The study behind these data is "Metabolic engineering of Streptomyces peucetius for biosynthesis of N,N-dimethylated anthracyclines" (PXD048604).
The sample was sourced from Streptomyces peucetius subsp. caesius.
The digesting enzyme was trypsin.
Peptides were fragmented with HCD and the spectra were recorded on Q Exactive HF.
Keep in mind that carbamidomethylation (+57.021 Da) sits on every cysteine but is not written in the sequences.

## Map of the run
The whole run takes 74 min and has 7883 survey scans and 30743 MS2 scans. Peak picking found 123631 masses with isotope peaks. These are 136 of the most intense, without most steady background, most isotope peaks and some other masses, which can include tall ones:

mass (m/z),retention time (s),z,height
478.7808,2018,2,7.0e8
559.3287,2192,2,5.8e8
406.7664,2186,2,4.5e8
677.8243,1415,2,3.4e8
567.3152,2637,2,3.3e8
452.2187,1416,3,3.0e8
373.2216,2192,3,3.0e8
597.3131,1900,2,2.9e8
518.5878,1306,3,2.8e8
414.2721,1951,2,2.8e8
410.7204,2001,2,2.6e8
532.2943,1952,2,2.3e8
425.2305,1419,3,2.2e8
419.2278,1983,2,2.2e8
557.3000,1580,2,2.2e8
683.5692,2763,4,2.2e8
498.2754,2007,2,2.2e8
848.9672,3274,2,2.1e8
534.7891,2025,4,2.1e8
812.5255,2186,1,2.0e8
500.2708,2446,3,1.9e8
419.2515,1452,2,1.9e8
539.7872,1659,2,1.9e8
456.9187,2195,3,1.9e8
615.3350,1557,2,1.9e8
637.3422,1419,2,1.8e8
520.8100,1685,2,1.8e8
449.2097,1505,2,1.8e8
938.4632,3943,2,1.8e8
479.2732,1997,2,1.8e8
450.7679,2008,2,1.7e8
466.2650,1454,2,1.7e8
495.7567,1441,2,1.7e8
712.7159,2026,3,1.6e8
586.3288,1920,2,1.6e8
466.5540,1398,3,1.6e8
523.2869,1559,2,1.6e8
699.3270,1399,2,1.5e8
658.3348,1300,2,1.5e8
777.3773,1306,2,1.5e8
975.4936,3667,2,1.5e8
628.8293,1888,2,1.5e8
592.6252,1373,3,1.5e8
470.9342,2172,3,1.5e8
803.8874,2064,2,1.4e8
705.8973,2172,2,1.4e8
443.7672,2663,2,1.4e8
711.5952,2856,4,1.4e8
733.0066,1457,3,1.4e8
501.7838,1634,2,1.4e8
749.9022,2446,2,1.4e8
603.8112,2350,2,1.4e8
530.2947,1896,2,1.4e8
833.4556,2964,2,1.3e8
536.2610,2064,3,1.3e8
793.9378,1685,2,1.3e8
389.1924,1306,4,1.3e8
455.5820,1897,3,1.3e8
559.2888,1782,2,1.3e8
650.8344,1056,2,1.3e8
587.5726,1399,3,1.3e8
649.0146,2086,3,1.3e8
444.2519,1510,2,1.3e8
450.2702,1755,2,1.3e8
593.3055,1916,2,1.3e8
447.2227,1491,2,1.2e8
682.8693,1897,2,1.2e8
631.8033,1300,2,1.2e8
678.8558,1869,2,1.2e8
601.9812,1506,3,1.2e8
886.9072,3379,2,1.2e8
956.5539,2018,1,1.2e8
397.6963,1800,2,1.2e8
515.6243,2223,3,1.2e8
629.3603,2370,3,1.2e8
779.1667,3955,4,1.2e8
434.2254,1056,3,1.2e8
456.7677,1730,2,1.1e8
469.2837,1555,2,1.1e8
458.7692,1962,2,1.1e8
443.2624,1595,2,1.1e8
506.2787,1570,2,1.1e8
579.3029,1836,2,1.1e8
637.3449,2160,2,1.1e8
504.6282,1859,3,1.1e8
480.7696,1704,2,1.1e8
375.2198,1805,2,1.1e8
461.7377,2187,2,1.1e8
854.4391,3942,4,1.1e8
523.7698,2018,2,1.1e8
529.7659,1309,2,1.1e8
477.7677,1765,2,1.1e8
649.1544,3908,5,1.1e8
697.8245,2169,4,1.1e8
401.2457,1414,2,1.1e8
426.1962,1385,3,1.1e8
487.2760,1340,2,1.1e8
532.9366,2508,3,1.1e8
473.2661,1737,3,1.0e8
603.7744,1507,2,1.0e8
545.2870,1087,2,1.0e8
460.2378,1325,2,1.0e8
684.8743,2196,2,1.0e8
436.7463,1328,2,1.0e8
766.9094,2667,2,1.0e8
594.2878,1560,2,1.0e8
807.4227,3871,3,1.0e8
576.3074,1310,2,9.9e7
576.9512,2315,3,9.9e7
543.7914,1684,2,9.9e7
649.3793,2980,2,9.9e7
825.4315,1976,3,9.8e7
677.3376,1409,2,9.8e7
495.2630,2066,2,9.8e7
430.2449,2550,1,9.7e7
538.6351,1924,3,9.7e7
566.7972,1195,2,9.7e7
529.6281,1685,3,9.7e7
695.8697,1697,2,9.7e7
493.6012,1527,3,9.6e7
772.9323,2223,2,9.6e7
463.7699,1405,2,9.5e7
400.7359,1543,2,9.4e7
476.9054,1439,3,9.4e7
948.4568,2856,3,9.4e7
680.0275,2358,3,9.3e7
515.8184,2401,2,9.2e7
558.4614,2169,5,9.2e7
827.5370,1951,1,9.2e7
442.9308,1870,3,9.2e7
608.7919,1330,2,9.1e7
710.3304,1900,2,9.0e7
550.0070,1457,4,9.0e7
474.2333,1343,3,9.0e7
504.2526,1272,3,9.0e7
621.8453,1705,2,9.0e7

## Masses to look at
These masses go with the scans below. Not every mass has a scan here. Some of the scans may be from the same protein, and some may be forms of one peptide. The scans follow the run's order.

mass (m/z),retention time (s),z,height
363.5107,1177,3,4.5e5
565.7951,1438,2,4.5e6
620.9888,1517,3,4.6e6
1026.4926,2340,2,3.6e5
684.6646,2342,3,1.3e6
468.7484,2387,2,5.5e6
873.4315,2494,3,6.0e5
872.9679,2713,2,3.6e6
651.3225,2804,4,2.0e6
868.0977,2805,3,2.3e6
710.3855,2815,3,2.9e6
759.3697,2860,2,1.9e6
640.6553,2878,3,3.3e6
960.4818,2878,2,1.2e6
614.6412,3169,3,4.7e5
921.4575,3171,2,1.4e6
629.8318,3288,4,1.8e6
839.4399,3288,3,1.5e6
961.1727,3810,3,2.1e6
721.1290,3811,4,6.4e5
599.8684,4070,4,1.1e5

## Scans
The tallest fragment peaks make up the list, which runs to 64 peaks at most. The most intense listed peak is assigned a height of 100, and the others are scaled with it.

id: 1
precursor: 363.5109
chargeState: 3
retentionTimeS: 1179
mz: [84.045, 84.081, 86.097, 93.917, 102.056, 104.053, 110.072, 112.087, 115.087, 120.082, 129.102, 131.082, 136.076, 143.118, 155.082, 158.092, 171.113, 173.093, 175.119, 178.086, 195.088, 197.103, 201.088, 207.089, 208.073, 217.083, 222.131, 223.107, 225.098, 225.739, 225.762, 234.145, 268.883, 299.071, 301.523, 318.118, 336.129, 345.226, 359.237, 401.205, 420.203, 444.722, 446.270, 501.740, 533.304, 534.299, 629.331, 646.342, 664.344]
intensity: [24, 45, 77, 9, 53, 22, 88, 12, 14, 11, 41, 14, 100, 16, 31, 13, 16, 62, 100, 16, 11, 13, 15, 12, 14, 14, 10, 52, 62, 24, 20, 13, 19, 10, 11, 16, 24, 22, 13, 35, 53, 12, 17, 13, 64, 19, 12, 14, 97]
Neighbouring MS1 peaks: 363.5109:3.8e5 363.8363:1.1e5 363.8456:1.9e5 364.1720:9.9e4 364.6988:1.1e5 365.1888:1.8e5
Best hit: AESHMSTGLR 0.99
Marked peaks:
175.119 → y1 +R
345.226 → y3 +GL
446.270 → y4 +T
533.304 → y5 +S
664.344 → y6 +M
401.205 → y7(2+) +H
444.722 → y8(2+) +S
201.088 → b2 +AE
158.092 → y1-17
173.093 → a2
143.118 → internal GL-28
171.113 → internal GL
197.103 → internal SH-28
207.089 → internal SH-18
217.083 → internal ES
225.098 → internal SH
84.045 → immonium E-18
86.097 → immonium L/I
102.056 → immonium E
104.053 → immonium M
110.072 → immonium H
112.087 → immonium R-17

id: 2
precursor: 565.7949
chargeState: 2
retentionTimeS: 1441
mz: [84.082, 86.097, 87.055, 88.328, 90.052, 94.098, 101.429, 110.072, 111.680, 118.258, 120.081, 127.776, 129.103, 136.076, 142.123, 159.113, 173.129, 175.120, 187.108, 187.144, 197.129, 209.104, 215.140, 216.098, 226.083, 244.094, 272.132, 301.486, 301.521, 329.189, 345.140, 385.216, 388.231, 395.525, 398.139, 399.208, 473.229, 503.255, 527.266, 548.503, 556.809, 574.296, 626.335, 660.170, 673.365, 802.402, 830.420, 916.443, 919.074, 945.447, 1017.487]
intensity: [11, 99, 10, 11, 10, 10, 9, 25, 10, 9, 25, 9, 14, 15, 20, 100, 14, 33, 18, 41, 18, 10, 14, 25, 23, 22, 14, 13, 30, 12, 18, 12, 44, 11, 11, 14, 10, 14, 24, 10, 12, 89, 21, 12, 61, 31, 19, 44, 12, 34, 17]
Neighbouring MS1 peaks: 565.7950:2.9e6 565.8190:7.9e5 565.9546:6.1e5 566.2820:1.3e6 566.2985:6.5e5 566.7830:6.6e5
Best hit: ITNEVADVNR 0.99
Marked peaks:
175.120 → y1 +R
388.231 → y3 +VN
503.255 → y4 +D
574.296 → y5 +A
673.365 → y6 +V
802.402 → y7 +E
916.443 → y8 +N
1017.487 → y9 +T
215.140 → b2 +IT
272.132 → y2-17
197.129 → b2-18
187.144 → a2
216.098 → internal TN
226.083 → internal NE-18
244.094 → internal NE
345.140 → internal TNE
86.097 → immonium L/I
87.055 → immonium N

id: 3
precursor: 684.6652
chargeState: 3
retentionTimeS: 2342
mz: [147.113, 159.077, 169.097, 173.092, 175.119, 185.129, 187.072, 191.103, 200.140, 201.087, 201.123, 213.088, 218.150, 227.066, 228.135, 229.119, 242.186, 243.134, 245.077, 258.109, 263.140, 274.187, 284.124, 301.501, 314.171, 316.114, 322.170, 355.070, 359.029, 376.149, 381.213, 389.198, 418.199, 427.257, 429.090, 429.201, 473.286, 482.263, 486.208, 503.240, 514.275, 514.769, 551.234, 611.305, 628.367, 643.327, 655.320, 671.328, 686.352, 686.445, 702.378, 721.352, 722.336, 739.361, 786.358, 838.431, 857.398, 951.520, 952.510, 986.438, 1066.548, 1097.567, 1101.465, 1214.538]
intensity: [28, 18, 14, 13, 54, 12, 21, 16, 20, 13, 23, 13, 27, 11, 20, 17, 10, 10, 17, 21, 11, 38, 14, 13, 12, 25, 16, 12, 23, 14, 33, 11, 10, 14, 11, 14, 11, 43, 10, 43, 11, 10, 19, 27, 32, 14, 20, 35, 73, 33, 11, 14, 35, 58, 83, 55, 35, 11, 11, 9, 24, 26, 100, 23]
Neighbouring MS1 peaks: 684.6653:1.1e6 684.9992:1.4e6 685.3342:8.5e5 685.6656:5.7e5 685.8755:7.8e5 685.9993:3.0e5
Best hit: MTRNPADAEDLVQETYAK 0.99
Marked peaks:
147.113 → y1 +K
218.150 → y2 +A
381.213 → y3 +Y
482.263 → y4 +T
611.305 → y5 +E
739.361 → y6 +Q
838.431 → y7 +V
951.520 → y8 +L
1066.548 → y9 +D
389.198 → b3 +MTR
503.240 → b4 +N
671.328 → b6 +PA
786.358 → b7 +D
857.398 → b8 +A
429.201 → b8(2+)
986.438 → b9 +E
1101.465 → b10 +D
551.234 → b10(2+)
1214.538 → b11 +L
200.140 → y2-18
201.123 → y2-17
722.336 → y6-17
486.208 → b4-17
159.077 → internal AD-28
169.097 → internal PA
173.092 → internal AE-28
187.072 → internal AD
201.087 → internal AE
227.066 → internal ED-18
228.135 → internal VQ
229.119 → internal DL
245.077 → internal ED
258.109 → internal QE
284.124 → internal PAD
316.114 → internal DAE

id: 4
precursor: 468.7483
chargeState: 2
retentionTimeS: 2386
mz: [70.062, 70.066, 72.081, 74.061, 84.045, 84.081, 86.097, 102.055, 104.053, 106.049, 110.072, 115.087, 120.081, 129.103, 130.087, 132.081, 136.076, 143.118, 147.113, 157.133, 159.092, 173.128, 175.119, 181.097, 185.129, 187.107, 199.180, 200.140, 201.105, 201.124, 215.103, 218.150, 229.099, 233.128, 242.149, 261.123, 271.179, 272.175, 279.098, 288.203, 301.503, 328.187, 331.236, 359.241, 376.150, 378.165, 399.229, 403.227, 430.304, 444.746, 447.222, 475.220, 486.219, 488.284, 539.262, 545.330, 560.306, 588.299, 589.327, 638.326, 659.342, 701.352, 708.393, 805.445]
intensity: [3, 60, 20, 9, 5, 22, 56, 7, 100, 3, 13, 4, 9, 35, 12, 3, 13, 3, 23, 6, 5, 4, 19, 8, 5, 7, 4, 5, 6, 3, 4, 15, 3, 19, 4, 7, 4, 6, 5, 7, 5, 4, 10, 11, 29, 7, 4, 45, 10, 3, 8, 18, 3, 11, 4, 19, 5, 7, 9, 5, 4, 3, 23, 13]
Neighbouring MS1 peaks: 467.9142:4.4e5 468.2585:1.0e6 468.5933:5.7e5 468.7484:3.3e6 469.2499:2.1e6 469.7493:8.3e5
Best hit: MPYDVLAK 0.99
Marked peaks:
147.113 → y1 +K
218.150 → y2 +A
331.236 → y3 +L
430.304 → y4 +V
545.330 → y5 +D
708.393 → y6 +Y
805.445 → y7 +P
403.227 → y7(2+)
229.099 → b2 +MP
129.103 → y1-18
130.087 → y1-17
200.140 → y2-18
201.124 → y2-17
201.105 → a2
157.133 → internal LA-28
185.129 → internal LA
187.107 → internal DV-28
215.103 → internal DV
233.128 → internal PY-28
261.123 → internal PY
279.098 → internal YD
328.187 → internal DVL
376.150 → internal PYD
378.165 → internal YDV
475.220 → internal PYDV
659.342 → internal PYDVLA
70.066 → immonium P
72.081 → immonium V
84.081 → immonium K-17
86.097 → immonium L/I
104.053 → immonium M
136.076 → immonium Y
Likely co-fragmented peptide: SKLQEDLTEAIR (3+), giving y1 175.119, y2 288.203, y3 359.241, y4 488.284, y5 589.327, b6 701.352

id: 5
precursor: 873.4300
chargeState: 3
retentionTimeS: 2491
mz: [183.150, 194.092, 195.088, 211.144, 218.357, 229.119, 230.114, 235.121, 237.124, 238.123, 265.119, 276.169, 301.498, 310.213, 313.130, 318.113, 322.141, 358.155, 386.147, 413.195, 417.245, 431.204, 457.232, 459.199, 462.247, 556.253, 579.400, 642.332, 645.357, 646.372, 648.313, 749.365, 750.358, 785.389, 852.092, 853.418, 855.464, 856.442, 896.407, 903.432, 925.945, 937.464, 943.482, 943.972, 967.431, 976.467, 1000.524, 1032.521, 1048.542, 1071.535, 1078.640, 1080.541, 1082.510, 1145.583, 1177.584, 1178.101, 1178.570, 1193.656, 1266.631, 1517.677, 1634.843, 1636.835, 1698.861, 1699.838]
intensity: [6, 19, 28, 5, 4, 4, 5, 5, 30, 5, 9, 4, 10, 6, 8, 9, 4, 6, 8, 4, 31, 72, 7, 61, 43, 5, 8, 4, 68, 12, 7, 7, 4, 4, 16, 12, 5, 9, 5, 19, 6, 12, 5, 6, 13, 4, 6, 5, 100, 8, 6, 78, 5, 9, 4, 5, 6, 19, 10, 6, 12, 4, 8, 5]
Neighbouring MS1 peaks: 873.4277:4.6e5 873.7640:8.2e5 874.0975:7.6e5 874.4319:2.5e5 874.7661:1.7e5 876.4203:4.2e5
Best hit: TYGHPIVLRPVSSEDAM(+15.99)TADWTR 0.99
Marked peaks:
276.169 → y2 +TR
462.247 → y3 +W
648.313 → y5 +AD
749.365 → y6 +T
967.431 → y8 +AM(+15.99)
925.945 → y16(2+)
1080.541 → y19(2+) +PIV
1177.584 → y21(2+) +GH
785.389 → y21(3+)
265.119 → b2 +TY
322.141 → b3 +G
459.199 → b4 +H
556.253 → b5 +P
903.432 → y8-64
1048.542 → y19-64(2+)
1071.535 → y19-18(2+)
1145.583 → y21-64(2+)
237.124 → a2
431.204 → a4
852.092 → precursor-64(3+)
310.213 → internal PIV
358.155 → internal YGH
579.400 → internal PIVLR

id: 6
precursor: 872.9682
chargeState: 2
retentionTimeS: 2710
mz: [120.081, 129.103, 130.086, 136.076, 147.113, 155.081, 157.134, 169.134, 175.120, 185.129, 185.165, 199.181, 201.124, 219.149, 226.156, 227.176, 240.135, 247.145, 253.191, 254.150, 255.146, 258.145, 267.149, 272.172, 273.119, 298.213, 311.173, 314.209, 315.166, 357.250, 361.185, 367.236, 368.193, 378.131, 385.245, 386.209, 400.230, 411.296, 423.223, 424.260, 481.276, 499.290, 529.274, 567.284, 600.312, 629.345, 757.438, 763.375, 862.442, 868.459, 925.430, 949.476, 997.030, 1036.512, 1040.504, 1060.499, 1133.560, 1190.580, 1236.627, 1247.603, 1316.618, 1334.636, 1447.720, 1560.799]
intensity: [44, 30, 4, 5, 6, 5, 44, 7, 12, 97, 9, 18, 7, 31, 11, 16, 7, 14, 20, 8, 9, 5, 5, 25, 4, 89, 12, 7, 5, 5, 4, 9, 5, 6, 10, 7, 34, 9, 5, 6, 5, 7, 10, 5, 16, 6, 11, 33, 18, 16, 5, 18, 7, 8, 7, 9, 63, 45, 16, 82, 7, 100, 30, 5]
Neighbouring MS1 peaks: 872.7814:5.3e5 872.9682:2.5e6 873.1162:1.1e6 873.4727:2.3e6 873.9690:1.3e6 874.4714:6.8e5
Best hit: AIILSGGPSSVYAEGAPR 0.99
Marked peaks:
175.120 → y1 +R
272.172 → y2 +P
400.230 → y4 +GA
529.274 → y5 +E
600.312 → y6 +A
763.375 → y7 +Y
862.442 → y8 +V
949.476 → y9 +S
1036.512 → y10 +S
1133.560 → y11 +P
567.284 → y11(2+)
1190.580 → y12 +G
1247.603 → y13 +G
1334.636 → y14 +S
1447.720 → y15 +L
1560.799 → y16 +I
185.129 → b2 +AI
298.213 → b3 +I
411.296 → b4 +L
255.146 → y2-17
1316.618 → y14-18
157.134 → a2
155.081 → internal GP
199.181 → internal II-28
201.124 → internal LS
227.176 → internal II
240.135 → internal LSG-18
258.145 → internal LSG
314.209 → internal ILS
315.166 → internal LSGG
136.076 → immonium Y

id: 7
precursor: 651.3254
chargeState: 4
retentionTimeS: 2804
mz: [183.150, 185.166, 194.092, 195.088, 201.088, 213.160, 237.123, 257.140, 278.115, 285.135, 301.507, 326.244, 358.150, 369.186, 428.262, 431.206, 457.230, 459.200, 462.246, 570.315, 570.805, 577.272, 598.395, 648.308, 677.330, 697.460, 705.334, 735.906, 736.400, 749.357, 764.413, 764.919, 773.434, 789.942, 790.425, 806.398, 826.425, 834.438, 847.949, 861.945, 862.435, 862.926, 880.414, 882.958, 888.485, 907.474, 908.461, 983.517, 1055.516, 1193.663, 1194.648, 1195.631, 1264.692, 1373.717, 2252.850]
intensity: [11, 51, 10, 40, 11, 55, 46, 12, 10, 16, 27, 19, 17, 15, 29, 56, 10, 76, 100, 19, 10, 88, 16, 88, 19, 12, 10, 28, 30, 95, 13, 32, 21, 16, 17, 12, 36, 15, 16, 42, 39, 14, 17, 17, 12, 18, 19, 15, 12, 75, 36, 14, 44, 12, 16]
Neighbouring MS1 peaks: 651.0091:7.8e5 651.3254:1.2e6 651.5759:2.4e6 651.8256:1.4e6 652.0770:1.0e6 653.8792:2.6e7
Compared with scan 5, the neutral mass is about 16.00 Da lighter. Shared peaks include that scan's b4, y3, y5 and y6.
Best hit: TYGHPIVLRPVSSEDAMTADWTR 0.90
Marked peaks:
462.246 → y3 +WTR
577.272 → y4 +D
648.308 → y5 +A
749.357 → y6 +T
459.200 → b4
826.425 → b15(2+)
861.945 → b16(2+) +A
237.123 → a2
431.206 → a4
326.244 → internal IVL
358.150 → internal YGH

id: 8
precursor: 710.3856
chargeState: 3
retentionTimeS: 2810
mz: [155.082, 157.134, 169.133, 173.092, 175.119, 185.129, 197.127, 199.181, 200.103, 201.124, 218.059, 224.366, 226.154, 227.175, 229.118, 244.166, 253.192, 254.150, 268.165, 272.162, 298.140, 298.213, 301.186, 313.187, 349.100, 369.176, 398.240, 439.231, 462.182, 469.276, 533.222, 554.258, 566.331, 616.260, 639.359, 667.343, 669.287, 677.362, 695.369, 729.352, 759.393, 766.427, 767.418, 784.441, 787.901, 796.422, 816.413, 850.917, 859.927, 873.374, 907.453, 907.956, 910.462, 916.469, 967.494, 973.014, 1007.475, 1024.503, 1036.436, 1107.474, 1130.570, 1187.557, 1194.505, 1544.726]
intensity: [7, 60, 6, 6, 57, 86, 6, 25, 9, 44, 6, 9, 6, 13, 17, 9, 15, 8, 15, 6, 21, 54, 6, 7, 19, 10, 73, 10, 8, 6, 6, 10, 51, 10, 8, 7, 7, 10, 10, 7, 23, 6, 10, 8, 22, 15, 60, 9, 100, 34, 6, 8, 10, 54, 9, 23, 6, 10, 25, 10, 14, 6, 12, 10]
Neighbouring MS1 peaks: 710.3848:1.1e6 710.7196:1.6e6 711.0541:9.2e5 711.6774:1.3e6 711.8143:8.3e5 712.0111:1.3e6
Relative to scan 6, this peptide measures about 384.21 Da heavier. Shared peaks include scan 6's b2, b3 and y1. Shifted by that mass, divided by the ion's charge: scan 6's y4 to 784.441 (y7 here), y11(2+) to 759.393 (y14(2+) here).
Best hit: AIILSGGPSSVYAEGAPRLDR 0.90
Marked peaks:
175.119 → y1 +R
784.441 → y7
667.343 → y12(2+)
759.393 → y14(2+) +PS
787.901 → y15(2+) +G
816.413 → y16(2+) +G
859.927 → y17(2+) +S
916.469 → y18(2+) +L
973.014 → y19(2+) +I
185.129 → b2 +AI
298.213 → b3 +I
639.359 → y5-17
766.427 → y7-18
767.418 → y7-17
967.494 → y9-17
1130.570 → y10-17
850.917 → y17-18(2+)
907.956 → y18-17(2+)
157.134 → a2
155.082 → internal GP
199.181 → internal II-28
201.124 → internal LS
227.175 → internal II
229.118 → internal LD

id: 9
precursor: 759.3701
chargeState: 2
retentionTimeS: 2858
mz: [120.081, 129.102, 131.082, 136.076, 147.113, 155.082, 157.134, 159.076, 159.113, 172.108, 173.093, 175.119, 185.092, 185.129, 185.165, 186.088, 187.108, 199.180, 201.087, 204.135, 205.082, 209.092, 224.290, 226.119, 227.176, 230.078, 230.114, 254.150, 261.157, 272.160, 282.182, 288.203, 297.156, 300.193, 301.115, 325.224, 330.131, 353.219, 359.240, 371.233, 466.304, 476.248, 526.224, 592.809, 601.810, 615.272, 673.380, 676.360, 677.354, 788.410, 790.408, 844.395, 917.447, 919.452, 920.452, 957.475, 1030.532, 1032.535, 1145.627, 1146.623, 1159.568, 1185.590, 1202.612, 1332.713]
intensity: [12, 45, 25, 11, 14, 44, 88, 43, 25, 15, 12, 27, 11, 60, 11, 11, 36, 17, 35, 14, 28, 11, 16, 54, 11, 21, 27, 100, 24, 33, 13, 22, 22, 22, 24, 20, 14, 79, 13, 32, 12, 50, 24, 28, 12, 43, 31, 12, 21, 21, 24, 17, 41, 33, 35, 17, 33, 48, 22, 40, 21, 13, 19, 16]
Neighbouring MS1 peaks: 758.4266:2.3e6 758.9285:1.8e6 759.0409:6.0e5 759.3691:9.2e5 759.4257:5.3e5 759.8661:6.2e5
Best hit: SAAEEIEDWQLAR 0.99
Marked peaks:
175.119 → y1 +R
359.240 → y3 +LA
673.380 → y5 +WQ
788.410 → y6 +D
917.447 → y7 +E
1030.532 → y8 +I
1159.568 → y9 +E
159.076 → b2 +SA
230.114 → b3 +A
131.082 → a2

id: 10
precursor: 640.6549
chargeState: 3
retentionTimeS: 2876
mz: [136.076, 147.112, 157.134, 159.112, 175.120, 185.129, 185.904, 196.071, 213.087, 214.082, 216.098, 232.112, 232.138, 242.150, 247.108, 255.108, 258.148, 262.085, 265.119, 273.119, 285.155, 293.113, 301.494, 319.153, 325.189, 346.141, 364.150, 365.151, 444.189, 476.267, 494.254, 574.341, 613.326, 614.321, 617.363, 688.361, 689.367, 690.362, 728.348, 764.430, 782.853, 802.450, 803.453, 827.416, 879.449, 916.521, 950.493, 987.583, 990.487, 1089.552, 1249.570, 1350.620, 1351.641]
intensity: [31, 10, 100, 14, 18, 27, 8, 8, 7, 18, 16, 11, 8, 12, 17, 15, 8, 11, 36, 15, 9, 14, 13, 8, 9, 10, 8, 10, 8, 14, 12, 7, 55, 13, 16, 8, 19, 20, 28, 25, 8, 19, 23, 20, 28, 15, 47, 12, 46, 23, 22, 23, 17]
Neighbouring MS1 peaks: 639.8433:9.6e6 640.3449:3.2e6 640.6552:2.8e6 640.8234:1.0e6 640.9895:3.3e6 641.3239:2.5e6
Best hit: AIGSQLTCVYVDHGLMR 0.99
Marked peaks:
175.120 → y1 +R
476.267 → y4 +GLM
613.326 → y5 +H
728.348 → y6 +D
827.416 → y7 +V
990.487 → y8 +Y
1089.552 → y9 +V
1249.570 → y10 +C
1350.620 → y11 +T
185.129 → b2 +AI
242.150 → b3 +G
157.134 → a2
216.098 → internal SQ
255.108 → internal GSQ-18
258.148 → internal IGS
262.085 → internal TC
273.119 → internal GSQ
136.076 → immonium Y

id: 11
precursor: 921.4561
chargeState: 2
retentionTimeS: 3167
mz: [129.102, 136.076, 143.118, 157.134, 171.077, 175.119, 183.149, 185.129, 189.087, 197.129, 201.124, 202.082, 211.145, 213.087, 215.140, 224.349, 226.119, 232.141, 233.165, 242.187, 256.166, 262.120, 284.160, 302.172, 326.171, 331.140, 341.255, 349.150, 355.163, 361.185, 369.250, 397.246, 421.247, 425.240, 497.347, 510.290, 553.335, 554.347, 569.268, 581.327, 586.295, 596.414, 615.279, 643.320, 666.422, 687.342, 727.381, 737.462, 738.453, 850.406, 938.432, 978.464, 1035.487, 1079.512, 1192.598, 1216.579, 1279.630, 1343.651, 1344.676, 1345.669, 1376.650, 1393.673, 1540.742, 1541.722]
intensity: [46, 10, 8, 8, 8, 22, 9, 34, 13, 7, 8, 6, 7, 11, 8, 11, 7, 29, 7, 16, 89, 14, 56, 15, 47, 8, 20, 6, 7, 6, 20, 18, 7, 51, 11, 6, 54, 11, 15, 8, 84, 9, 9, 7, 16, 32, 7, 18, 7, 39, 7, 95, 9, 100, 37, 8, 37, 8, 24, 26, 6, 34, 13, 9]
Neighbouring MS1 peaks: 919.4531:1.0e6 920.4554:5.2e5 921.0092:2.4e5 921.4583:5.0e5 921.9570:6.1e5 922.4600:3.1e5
Best hit: TSLFNSLTGAYTPQEGR 0.99
Marked peaks:
175.119 → y1 +R
232.141 → y2 +G
361.185 → y3 +E
586.295 → y5 +PQ
687.342 → y6 +T
850.406 → y7 +Y
978.464 → y9 +GA
1079.512 → y10 +T
1192.598 → y11 +L
1279.630 → y12 +S
1393.673 → y13 +N
1540.742 → y14 +F
189.087 → b2 +TS
302.172 → b3 +L
569.268 → y5-17
1376.650 → y13-17
171.077 → b2-18
284.160 → b3-18
197.129 → internal LT-18
201.124 → internal SL
202.082 → internal NS
215.140 → internal LT
226.119 → internal PQ
262.120 → internal FN
331.140 → internal FNS-18
349.150 → internal FNS
355.163 → internal PQE
136.076 → immonium Y

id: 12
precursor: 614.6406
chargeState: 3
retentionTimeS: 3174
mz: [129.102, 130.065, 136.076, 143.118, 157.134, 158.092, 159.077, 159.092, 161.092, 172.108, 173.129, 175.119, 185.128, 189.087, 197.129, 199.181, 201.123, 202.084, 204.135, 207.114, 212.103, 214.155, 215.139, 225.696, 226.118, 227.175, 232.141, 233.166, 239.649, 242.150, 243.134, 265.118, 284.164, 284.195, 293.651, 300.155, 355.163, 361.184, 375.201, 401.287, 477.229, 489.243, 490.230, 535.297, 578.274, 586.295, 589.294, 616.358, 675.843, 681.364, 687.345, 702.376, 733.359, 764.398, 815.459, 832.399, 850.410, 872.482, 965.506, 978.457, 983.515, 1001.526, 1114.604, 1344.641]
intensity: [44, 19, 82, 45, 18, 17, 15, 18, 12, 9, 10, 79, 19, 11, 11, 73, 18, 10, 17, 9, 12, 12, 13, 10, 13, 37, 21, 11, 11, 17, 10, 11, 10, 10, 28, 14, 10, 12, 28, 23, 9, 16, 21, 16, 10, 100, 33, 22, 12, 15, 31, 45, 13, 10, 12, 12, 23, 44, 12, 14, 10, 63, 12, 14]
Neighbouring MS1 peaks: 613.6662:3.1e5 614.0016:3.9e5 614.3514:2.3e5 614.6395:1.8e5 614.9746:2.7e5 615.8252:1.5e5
Same neutral mass as scan 11, in a different charge state and at about the same time. Shared peaks include scan 11's b2, y1, y2, y3, y5, y6, y7 and y9.
Best hit: TSLFNSLTGAYTPQEGR 0.99
Marked peaks:
175.119 → y1 +R
232.141 → y2 +G
361.184 → y3 +E
489.243 → y4 +Q
586.295 → y5 +P
293.651 → y5(2+)
687.345 → y6 +T
850.410 → y7 +Y
978.457 → y9 +GA
189.087 → b2 +TS
158.092 → y1-17
832.399 → y7-18
284.164 → b3-18
161.092 → a2
355.163 → internal PQE
136.076 → immonium Y
Likely co-fragmented peptide: ILEGLLVDAER (2+), giving b2 227.175, y3 375.201, y4 490.230, y5 589.294, y6 702.376, y7 815.459, y8 872.482, y9 1001.526

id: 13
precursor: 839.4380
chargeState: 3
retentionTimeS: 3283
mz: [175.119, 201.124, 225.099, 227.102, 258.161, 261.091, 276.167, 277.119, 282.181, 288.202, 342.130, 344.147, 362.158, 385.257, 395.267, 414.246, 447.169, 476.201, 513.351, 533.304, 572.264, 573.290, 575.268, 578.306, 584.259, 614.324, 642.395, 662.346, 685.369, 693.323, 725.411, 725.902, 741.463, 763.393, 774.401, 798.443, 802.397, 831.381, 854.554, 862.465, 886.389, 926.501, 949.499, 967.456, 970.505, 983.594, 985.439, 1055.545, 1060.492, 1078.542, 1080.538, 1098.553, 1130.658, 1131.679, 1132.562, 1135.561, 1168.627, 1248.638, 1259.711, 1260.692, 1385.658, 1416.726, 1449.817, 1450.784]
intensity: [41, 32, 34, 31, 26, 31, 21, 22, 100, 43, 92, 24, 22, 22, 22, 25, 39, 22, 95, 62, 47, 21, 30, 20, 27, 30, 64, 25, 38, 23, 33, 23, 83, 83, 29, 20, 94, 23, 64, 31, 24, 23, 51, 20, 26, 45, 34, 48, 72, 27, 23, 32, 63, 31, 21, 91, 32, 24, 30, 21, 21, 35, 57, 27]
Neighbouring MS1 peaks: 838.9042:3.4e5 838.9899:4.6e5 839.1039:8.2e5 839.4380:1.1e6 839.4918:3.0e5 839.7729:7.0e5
Best hit: SHHNVGGLPEDLEFELVEPLRK at M+1 0.99
Marked peaks:
513.351 → y4
642.395 → y5 +E
741.463 → y6 +V
854.554 → y7 +L
983.594 → y8 +E
1130.658 → y9 +F
1259.711 → y10 +E
225.099 → b2 +SH
362.158 → b3 +H
476.201 → b4 +N
575.268 → b5 +V
802.397 → b8 +GGL
572.264 → b11(2+) +PED
1385.658 → b13 +LE
693.323 → b13(2+)
831.381 → b15(2+) +FE
344.147 → b3-18
774.401 → a8
342.130 → internal PED
584.259 → internal PEDLE

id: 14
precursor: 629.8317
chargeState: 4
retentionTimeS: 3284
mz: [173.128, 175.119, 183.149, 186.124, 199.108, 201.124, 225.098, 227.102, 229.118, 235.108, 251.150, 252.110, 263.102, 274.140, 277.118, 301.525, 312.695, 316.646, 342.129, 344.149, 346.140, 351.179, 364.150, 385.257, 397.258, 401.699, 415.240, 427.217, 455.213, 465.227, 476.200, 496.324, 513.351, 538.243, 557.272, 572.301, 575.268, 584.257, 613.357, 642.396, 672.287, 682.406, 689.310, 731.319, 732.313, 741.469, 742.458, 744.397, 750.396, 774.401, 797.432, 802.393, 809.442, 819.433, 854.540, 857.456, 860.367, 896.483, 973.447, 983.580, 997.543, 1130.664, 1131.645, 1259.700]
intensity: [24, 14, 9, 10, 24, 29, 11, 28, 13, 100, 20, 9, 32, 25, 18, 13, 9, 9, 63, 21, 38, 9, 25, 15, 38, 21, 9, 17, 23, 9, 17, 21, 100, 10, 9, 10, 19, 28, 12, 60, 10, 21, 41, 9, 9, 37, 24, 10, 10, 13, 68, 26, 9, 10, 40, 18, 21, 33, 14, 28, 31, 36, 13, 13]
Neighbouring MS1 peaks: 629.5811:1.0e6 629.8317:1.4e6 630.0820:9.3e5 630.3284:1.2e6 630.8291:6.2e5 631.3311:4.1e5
Best hit: SHHNVGGLPEDLEFELVEPLRK at M+1 0.99
Marked peaks:
513.351 → y4
642.396 → y5 +E
741.469 → y6 +V
854.540 → y7 +L
983.580 → y8 +E
1130.664 → y9 +F
1259.700 → y10 +E
744.397 → y12(2+) +DL
857.456 → y14(2+) +PE
225.098 → b2 +SH
476.200 → b4 +HN
575.268 → b5 +V
316.646 → b6(2+) +G
689.310 → b7 +G
802.393 → b8 +L
401.699 → b8(2+)
496.324 → y4-17
312.695 → y5-18(2+)
344.149 → b3-18
672.287 → b7-17
774.401 → a8
342.129 → internal PED
351.179 → internal HNV
455.213 → internal LPED
584.257 → internal PEDLE

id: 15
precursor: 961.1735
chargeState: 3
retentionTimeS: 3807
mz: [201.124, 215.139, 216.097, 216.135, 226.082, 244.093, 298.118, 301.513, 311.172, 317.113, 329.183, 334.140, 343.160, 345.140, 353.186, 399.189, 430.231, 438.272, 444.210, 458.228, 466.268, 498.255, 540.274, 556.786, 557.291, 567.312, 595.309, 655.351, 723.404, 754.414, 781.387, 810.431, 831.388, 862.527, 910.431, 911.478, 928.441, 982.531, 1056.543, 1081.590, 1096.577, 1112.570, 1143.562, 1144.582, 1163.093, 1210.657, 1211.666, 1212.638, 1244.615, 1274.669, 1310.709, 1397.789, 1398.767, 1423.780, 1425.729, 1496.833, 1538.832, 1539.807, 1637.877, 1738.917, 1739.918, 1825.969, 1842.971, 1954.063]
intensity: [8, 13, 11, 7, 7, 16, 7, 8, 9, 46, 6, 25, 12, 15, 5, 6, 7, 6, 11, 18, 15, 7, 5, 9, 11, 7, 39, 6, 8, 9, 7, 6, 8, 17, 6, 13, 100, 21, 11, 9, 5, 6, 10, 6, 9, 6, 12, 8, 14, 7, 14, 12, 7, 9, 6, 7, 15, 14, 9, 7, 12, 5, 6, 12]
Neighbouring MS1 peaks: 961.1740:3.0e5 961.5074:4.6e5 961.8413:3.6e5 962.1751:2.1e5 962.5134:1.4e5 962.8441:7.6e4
Best hit: ITNEVADVNRVVLDVTSKPPGTIEWE 0.99
Marked peaks:
334.140 → y2 +WE
831.388 → y7
928.441 → y8 +P
1056.543 → y9 +K
1143.562 → y10 +S
1244.615 → y11 +T
1163.093 → y21(2+)
1212.638 → y22(2+) +V
215.139 → b2 +IT
329.183 → b3 +N
458.228 → b4 +E
557.291 → b5 +V
1112.570 → b10
556.786 → b10(2+)
1310.709 → b12 +VV
1423.780 → b13 +L
1538.832 → b14 +D
1637.877 → b15 +V
1738.917 → b16 +T
1825.969 → b17 +S
1954.063 → b18 +K
1274.669 → b24(2+)
910.431 → y8-18
311.172 → b3-18
540.274 → b5-17
810.431 → b15-18(2+)
430.231 → a4
201.124 → internal VT
216.097 → internal TN
216.135 → internal SK
226.082 → internal NE-18
244.093 → internal NE
343.160 → internal NEV
345.140 → internal TNE
444.210 → internal TNEV
466.268 → internal PPGTI
498.255 → internal PGTIE
595.309 → internal PPGTIE
1739.918 → b16 isotope

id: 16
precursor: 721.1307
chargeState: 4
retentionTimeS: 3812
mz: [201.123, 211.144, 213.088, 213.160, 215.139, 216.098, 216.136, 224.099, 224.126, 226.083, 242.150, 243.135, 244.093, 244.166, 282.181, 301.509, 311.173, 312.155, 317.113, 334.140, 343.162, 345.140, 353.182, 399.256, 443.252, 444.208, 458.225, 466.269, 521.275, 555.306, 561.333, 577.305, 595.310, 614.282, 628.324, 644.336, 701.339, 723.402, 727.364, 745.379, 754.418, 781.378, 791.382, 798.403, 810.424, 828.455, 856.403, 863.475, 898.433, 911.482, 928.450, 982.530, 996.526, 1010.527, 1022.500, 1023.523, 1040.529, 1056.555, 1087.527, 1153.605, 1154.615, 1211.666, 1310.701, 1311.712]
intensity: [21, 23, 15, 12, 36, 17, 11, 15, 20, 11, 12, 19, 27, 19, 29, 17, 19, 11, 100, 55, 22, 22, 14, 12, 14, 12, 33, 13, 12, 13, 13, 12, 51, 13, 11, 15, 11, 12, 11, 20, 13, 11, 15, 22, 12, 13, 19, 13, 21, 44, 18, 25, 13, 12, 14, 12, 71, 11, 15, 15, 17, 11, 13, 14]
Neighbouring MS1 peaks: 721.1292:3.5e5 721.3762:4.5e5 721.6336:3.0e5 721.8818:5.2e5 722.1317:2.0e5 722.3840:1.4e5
The same neutral mass as scan 15, at another charge and at about the same time. Recurring here: that scan's b2, b4, b12, y2, y8 and y9.
Best hit: ITNEVADVNRVVLDVTSKPPGTIEWE 0.90
Marked peaks:
334.140 → y2 +WE
928.450 → y8
1056.555 → y9 +K
215.139 → b2 +IT
458.225 → b4 +NE
628.324 → b6 +VA
1310.701 → b12
1153.605 → b22(2+)
1154.615 → y21-17(2+)
311.173 → b3-18
312.155 → b3-17
1311.712 → b12 isotope

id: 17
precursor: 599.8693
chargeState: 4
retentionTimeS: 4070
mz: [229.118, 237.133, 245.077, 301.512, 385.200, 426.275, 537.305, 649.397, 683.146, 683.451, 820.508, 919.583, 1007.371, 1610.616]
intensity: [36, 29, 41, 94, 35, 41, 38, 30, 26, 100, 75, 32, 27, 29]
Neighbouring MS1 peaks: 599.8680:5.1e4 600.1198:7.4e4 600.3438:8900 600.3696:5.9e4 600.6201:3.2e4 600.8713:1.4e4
Best hit: QLLAAGLLDELNLLVHPIAVRK 0.60
Marked peaks:
683.451 → y6
820.508 → y7 +H
919.583 → y8 +V
426.275 → b4
537.305 → b6-17
649.397 → b7-18
229.118 → internal LD
237.133 → internal VH
245.077 → internal DE

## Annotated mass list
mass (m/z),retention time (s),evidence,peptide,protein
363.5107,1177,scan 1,AESHMSTGLR,Sigma-70 family RNA polymerase sigma factor (A0ABY6IL79)
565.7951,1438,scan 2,ITNEVADVNR,guaA
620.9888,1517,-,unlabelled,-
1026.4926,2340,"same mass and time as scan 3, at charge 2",MTRNPADAEDLVQETYAK,Sigma-70 family RNA polymerase sigma factor (A0ABY6IL79)
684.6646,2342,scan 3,MTRNPADAEDLVQETYAK,Sigma-70 family RNA polymerase sigma factor (A0ABY6IL79)
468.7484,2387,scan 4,MPYDVLAK,guaA
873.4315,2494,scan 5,TYGHPIVLRPVSSEDAM(+15.99)TADWTR,guaA
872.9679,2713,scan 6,AIILSGGPSSVYAEGAPR,guaA
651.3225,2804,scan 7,TYGHPIVLRPVSSEDAMTADWTR,guaA
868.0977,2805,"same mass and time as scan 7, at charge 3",TYGHPIVLRPVSSEDAMTADWTR,guaA
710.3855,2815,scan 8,AIILSGGPSSVYAEGAPRLDR,guaA
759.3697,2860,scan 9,SAAEEIEDWQLAR,Sigma-70 family RNA polymerase sigma factor (A0ABY6IL79)
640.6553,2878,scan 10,AIGSQLTCVYVDHGLMR,guaA
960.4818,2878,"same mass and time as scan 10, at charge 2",AIGSQLTCVYVDHGLMR,guaA
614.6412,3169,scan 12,TSLFNSLTGAYTPQEGR,-
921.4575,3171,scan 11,TSLFNSLTGAYTPQEGR,-
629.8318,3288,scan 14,SHHNVGGLPEDLEFELVEPLRK at M+1,guaA
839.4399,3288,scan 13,SHHNVGGLPEDLEFELVEPLRK at M+1,guaA
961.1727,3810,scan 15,ITNEVADVNRVVLDVTSKPPGTIEWE,guaA
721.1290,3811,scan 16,ITNEVADVNRVVLDVTSKPPGTIEWE,guaA
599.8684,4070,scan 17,QLLAAGLLDELNLLVHPIAVRK (uncertain),-

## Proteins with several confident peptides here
- Scans 1, 3 and 9: 3 peptides of Sigma-70 family RNA polymerase sigma factor (OGH68_24415, A0ABY6IL79). These scans cover residues 48-65 and 105-127 of its 221 residues.
- Scans 2, 4, 5, 6, 7, 8, 10, 13, 14, 15 and 16: 8 peptides of GMP synthase [glutamine-hydrolyzing] (guaA, A0ABY6IA81). These scans cover residues 55-75, 245-261, 357-378, 466-496 and 501-526 of its 526 residues.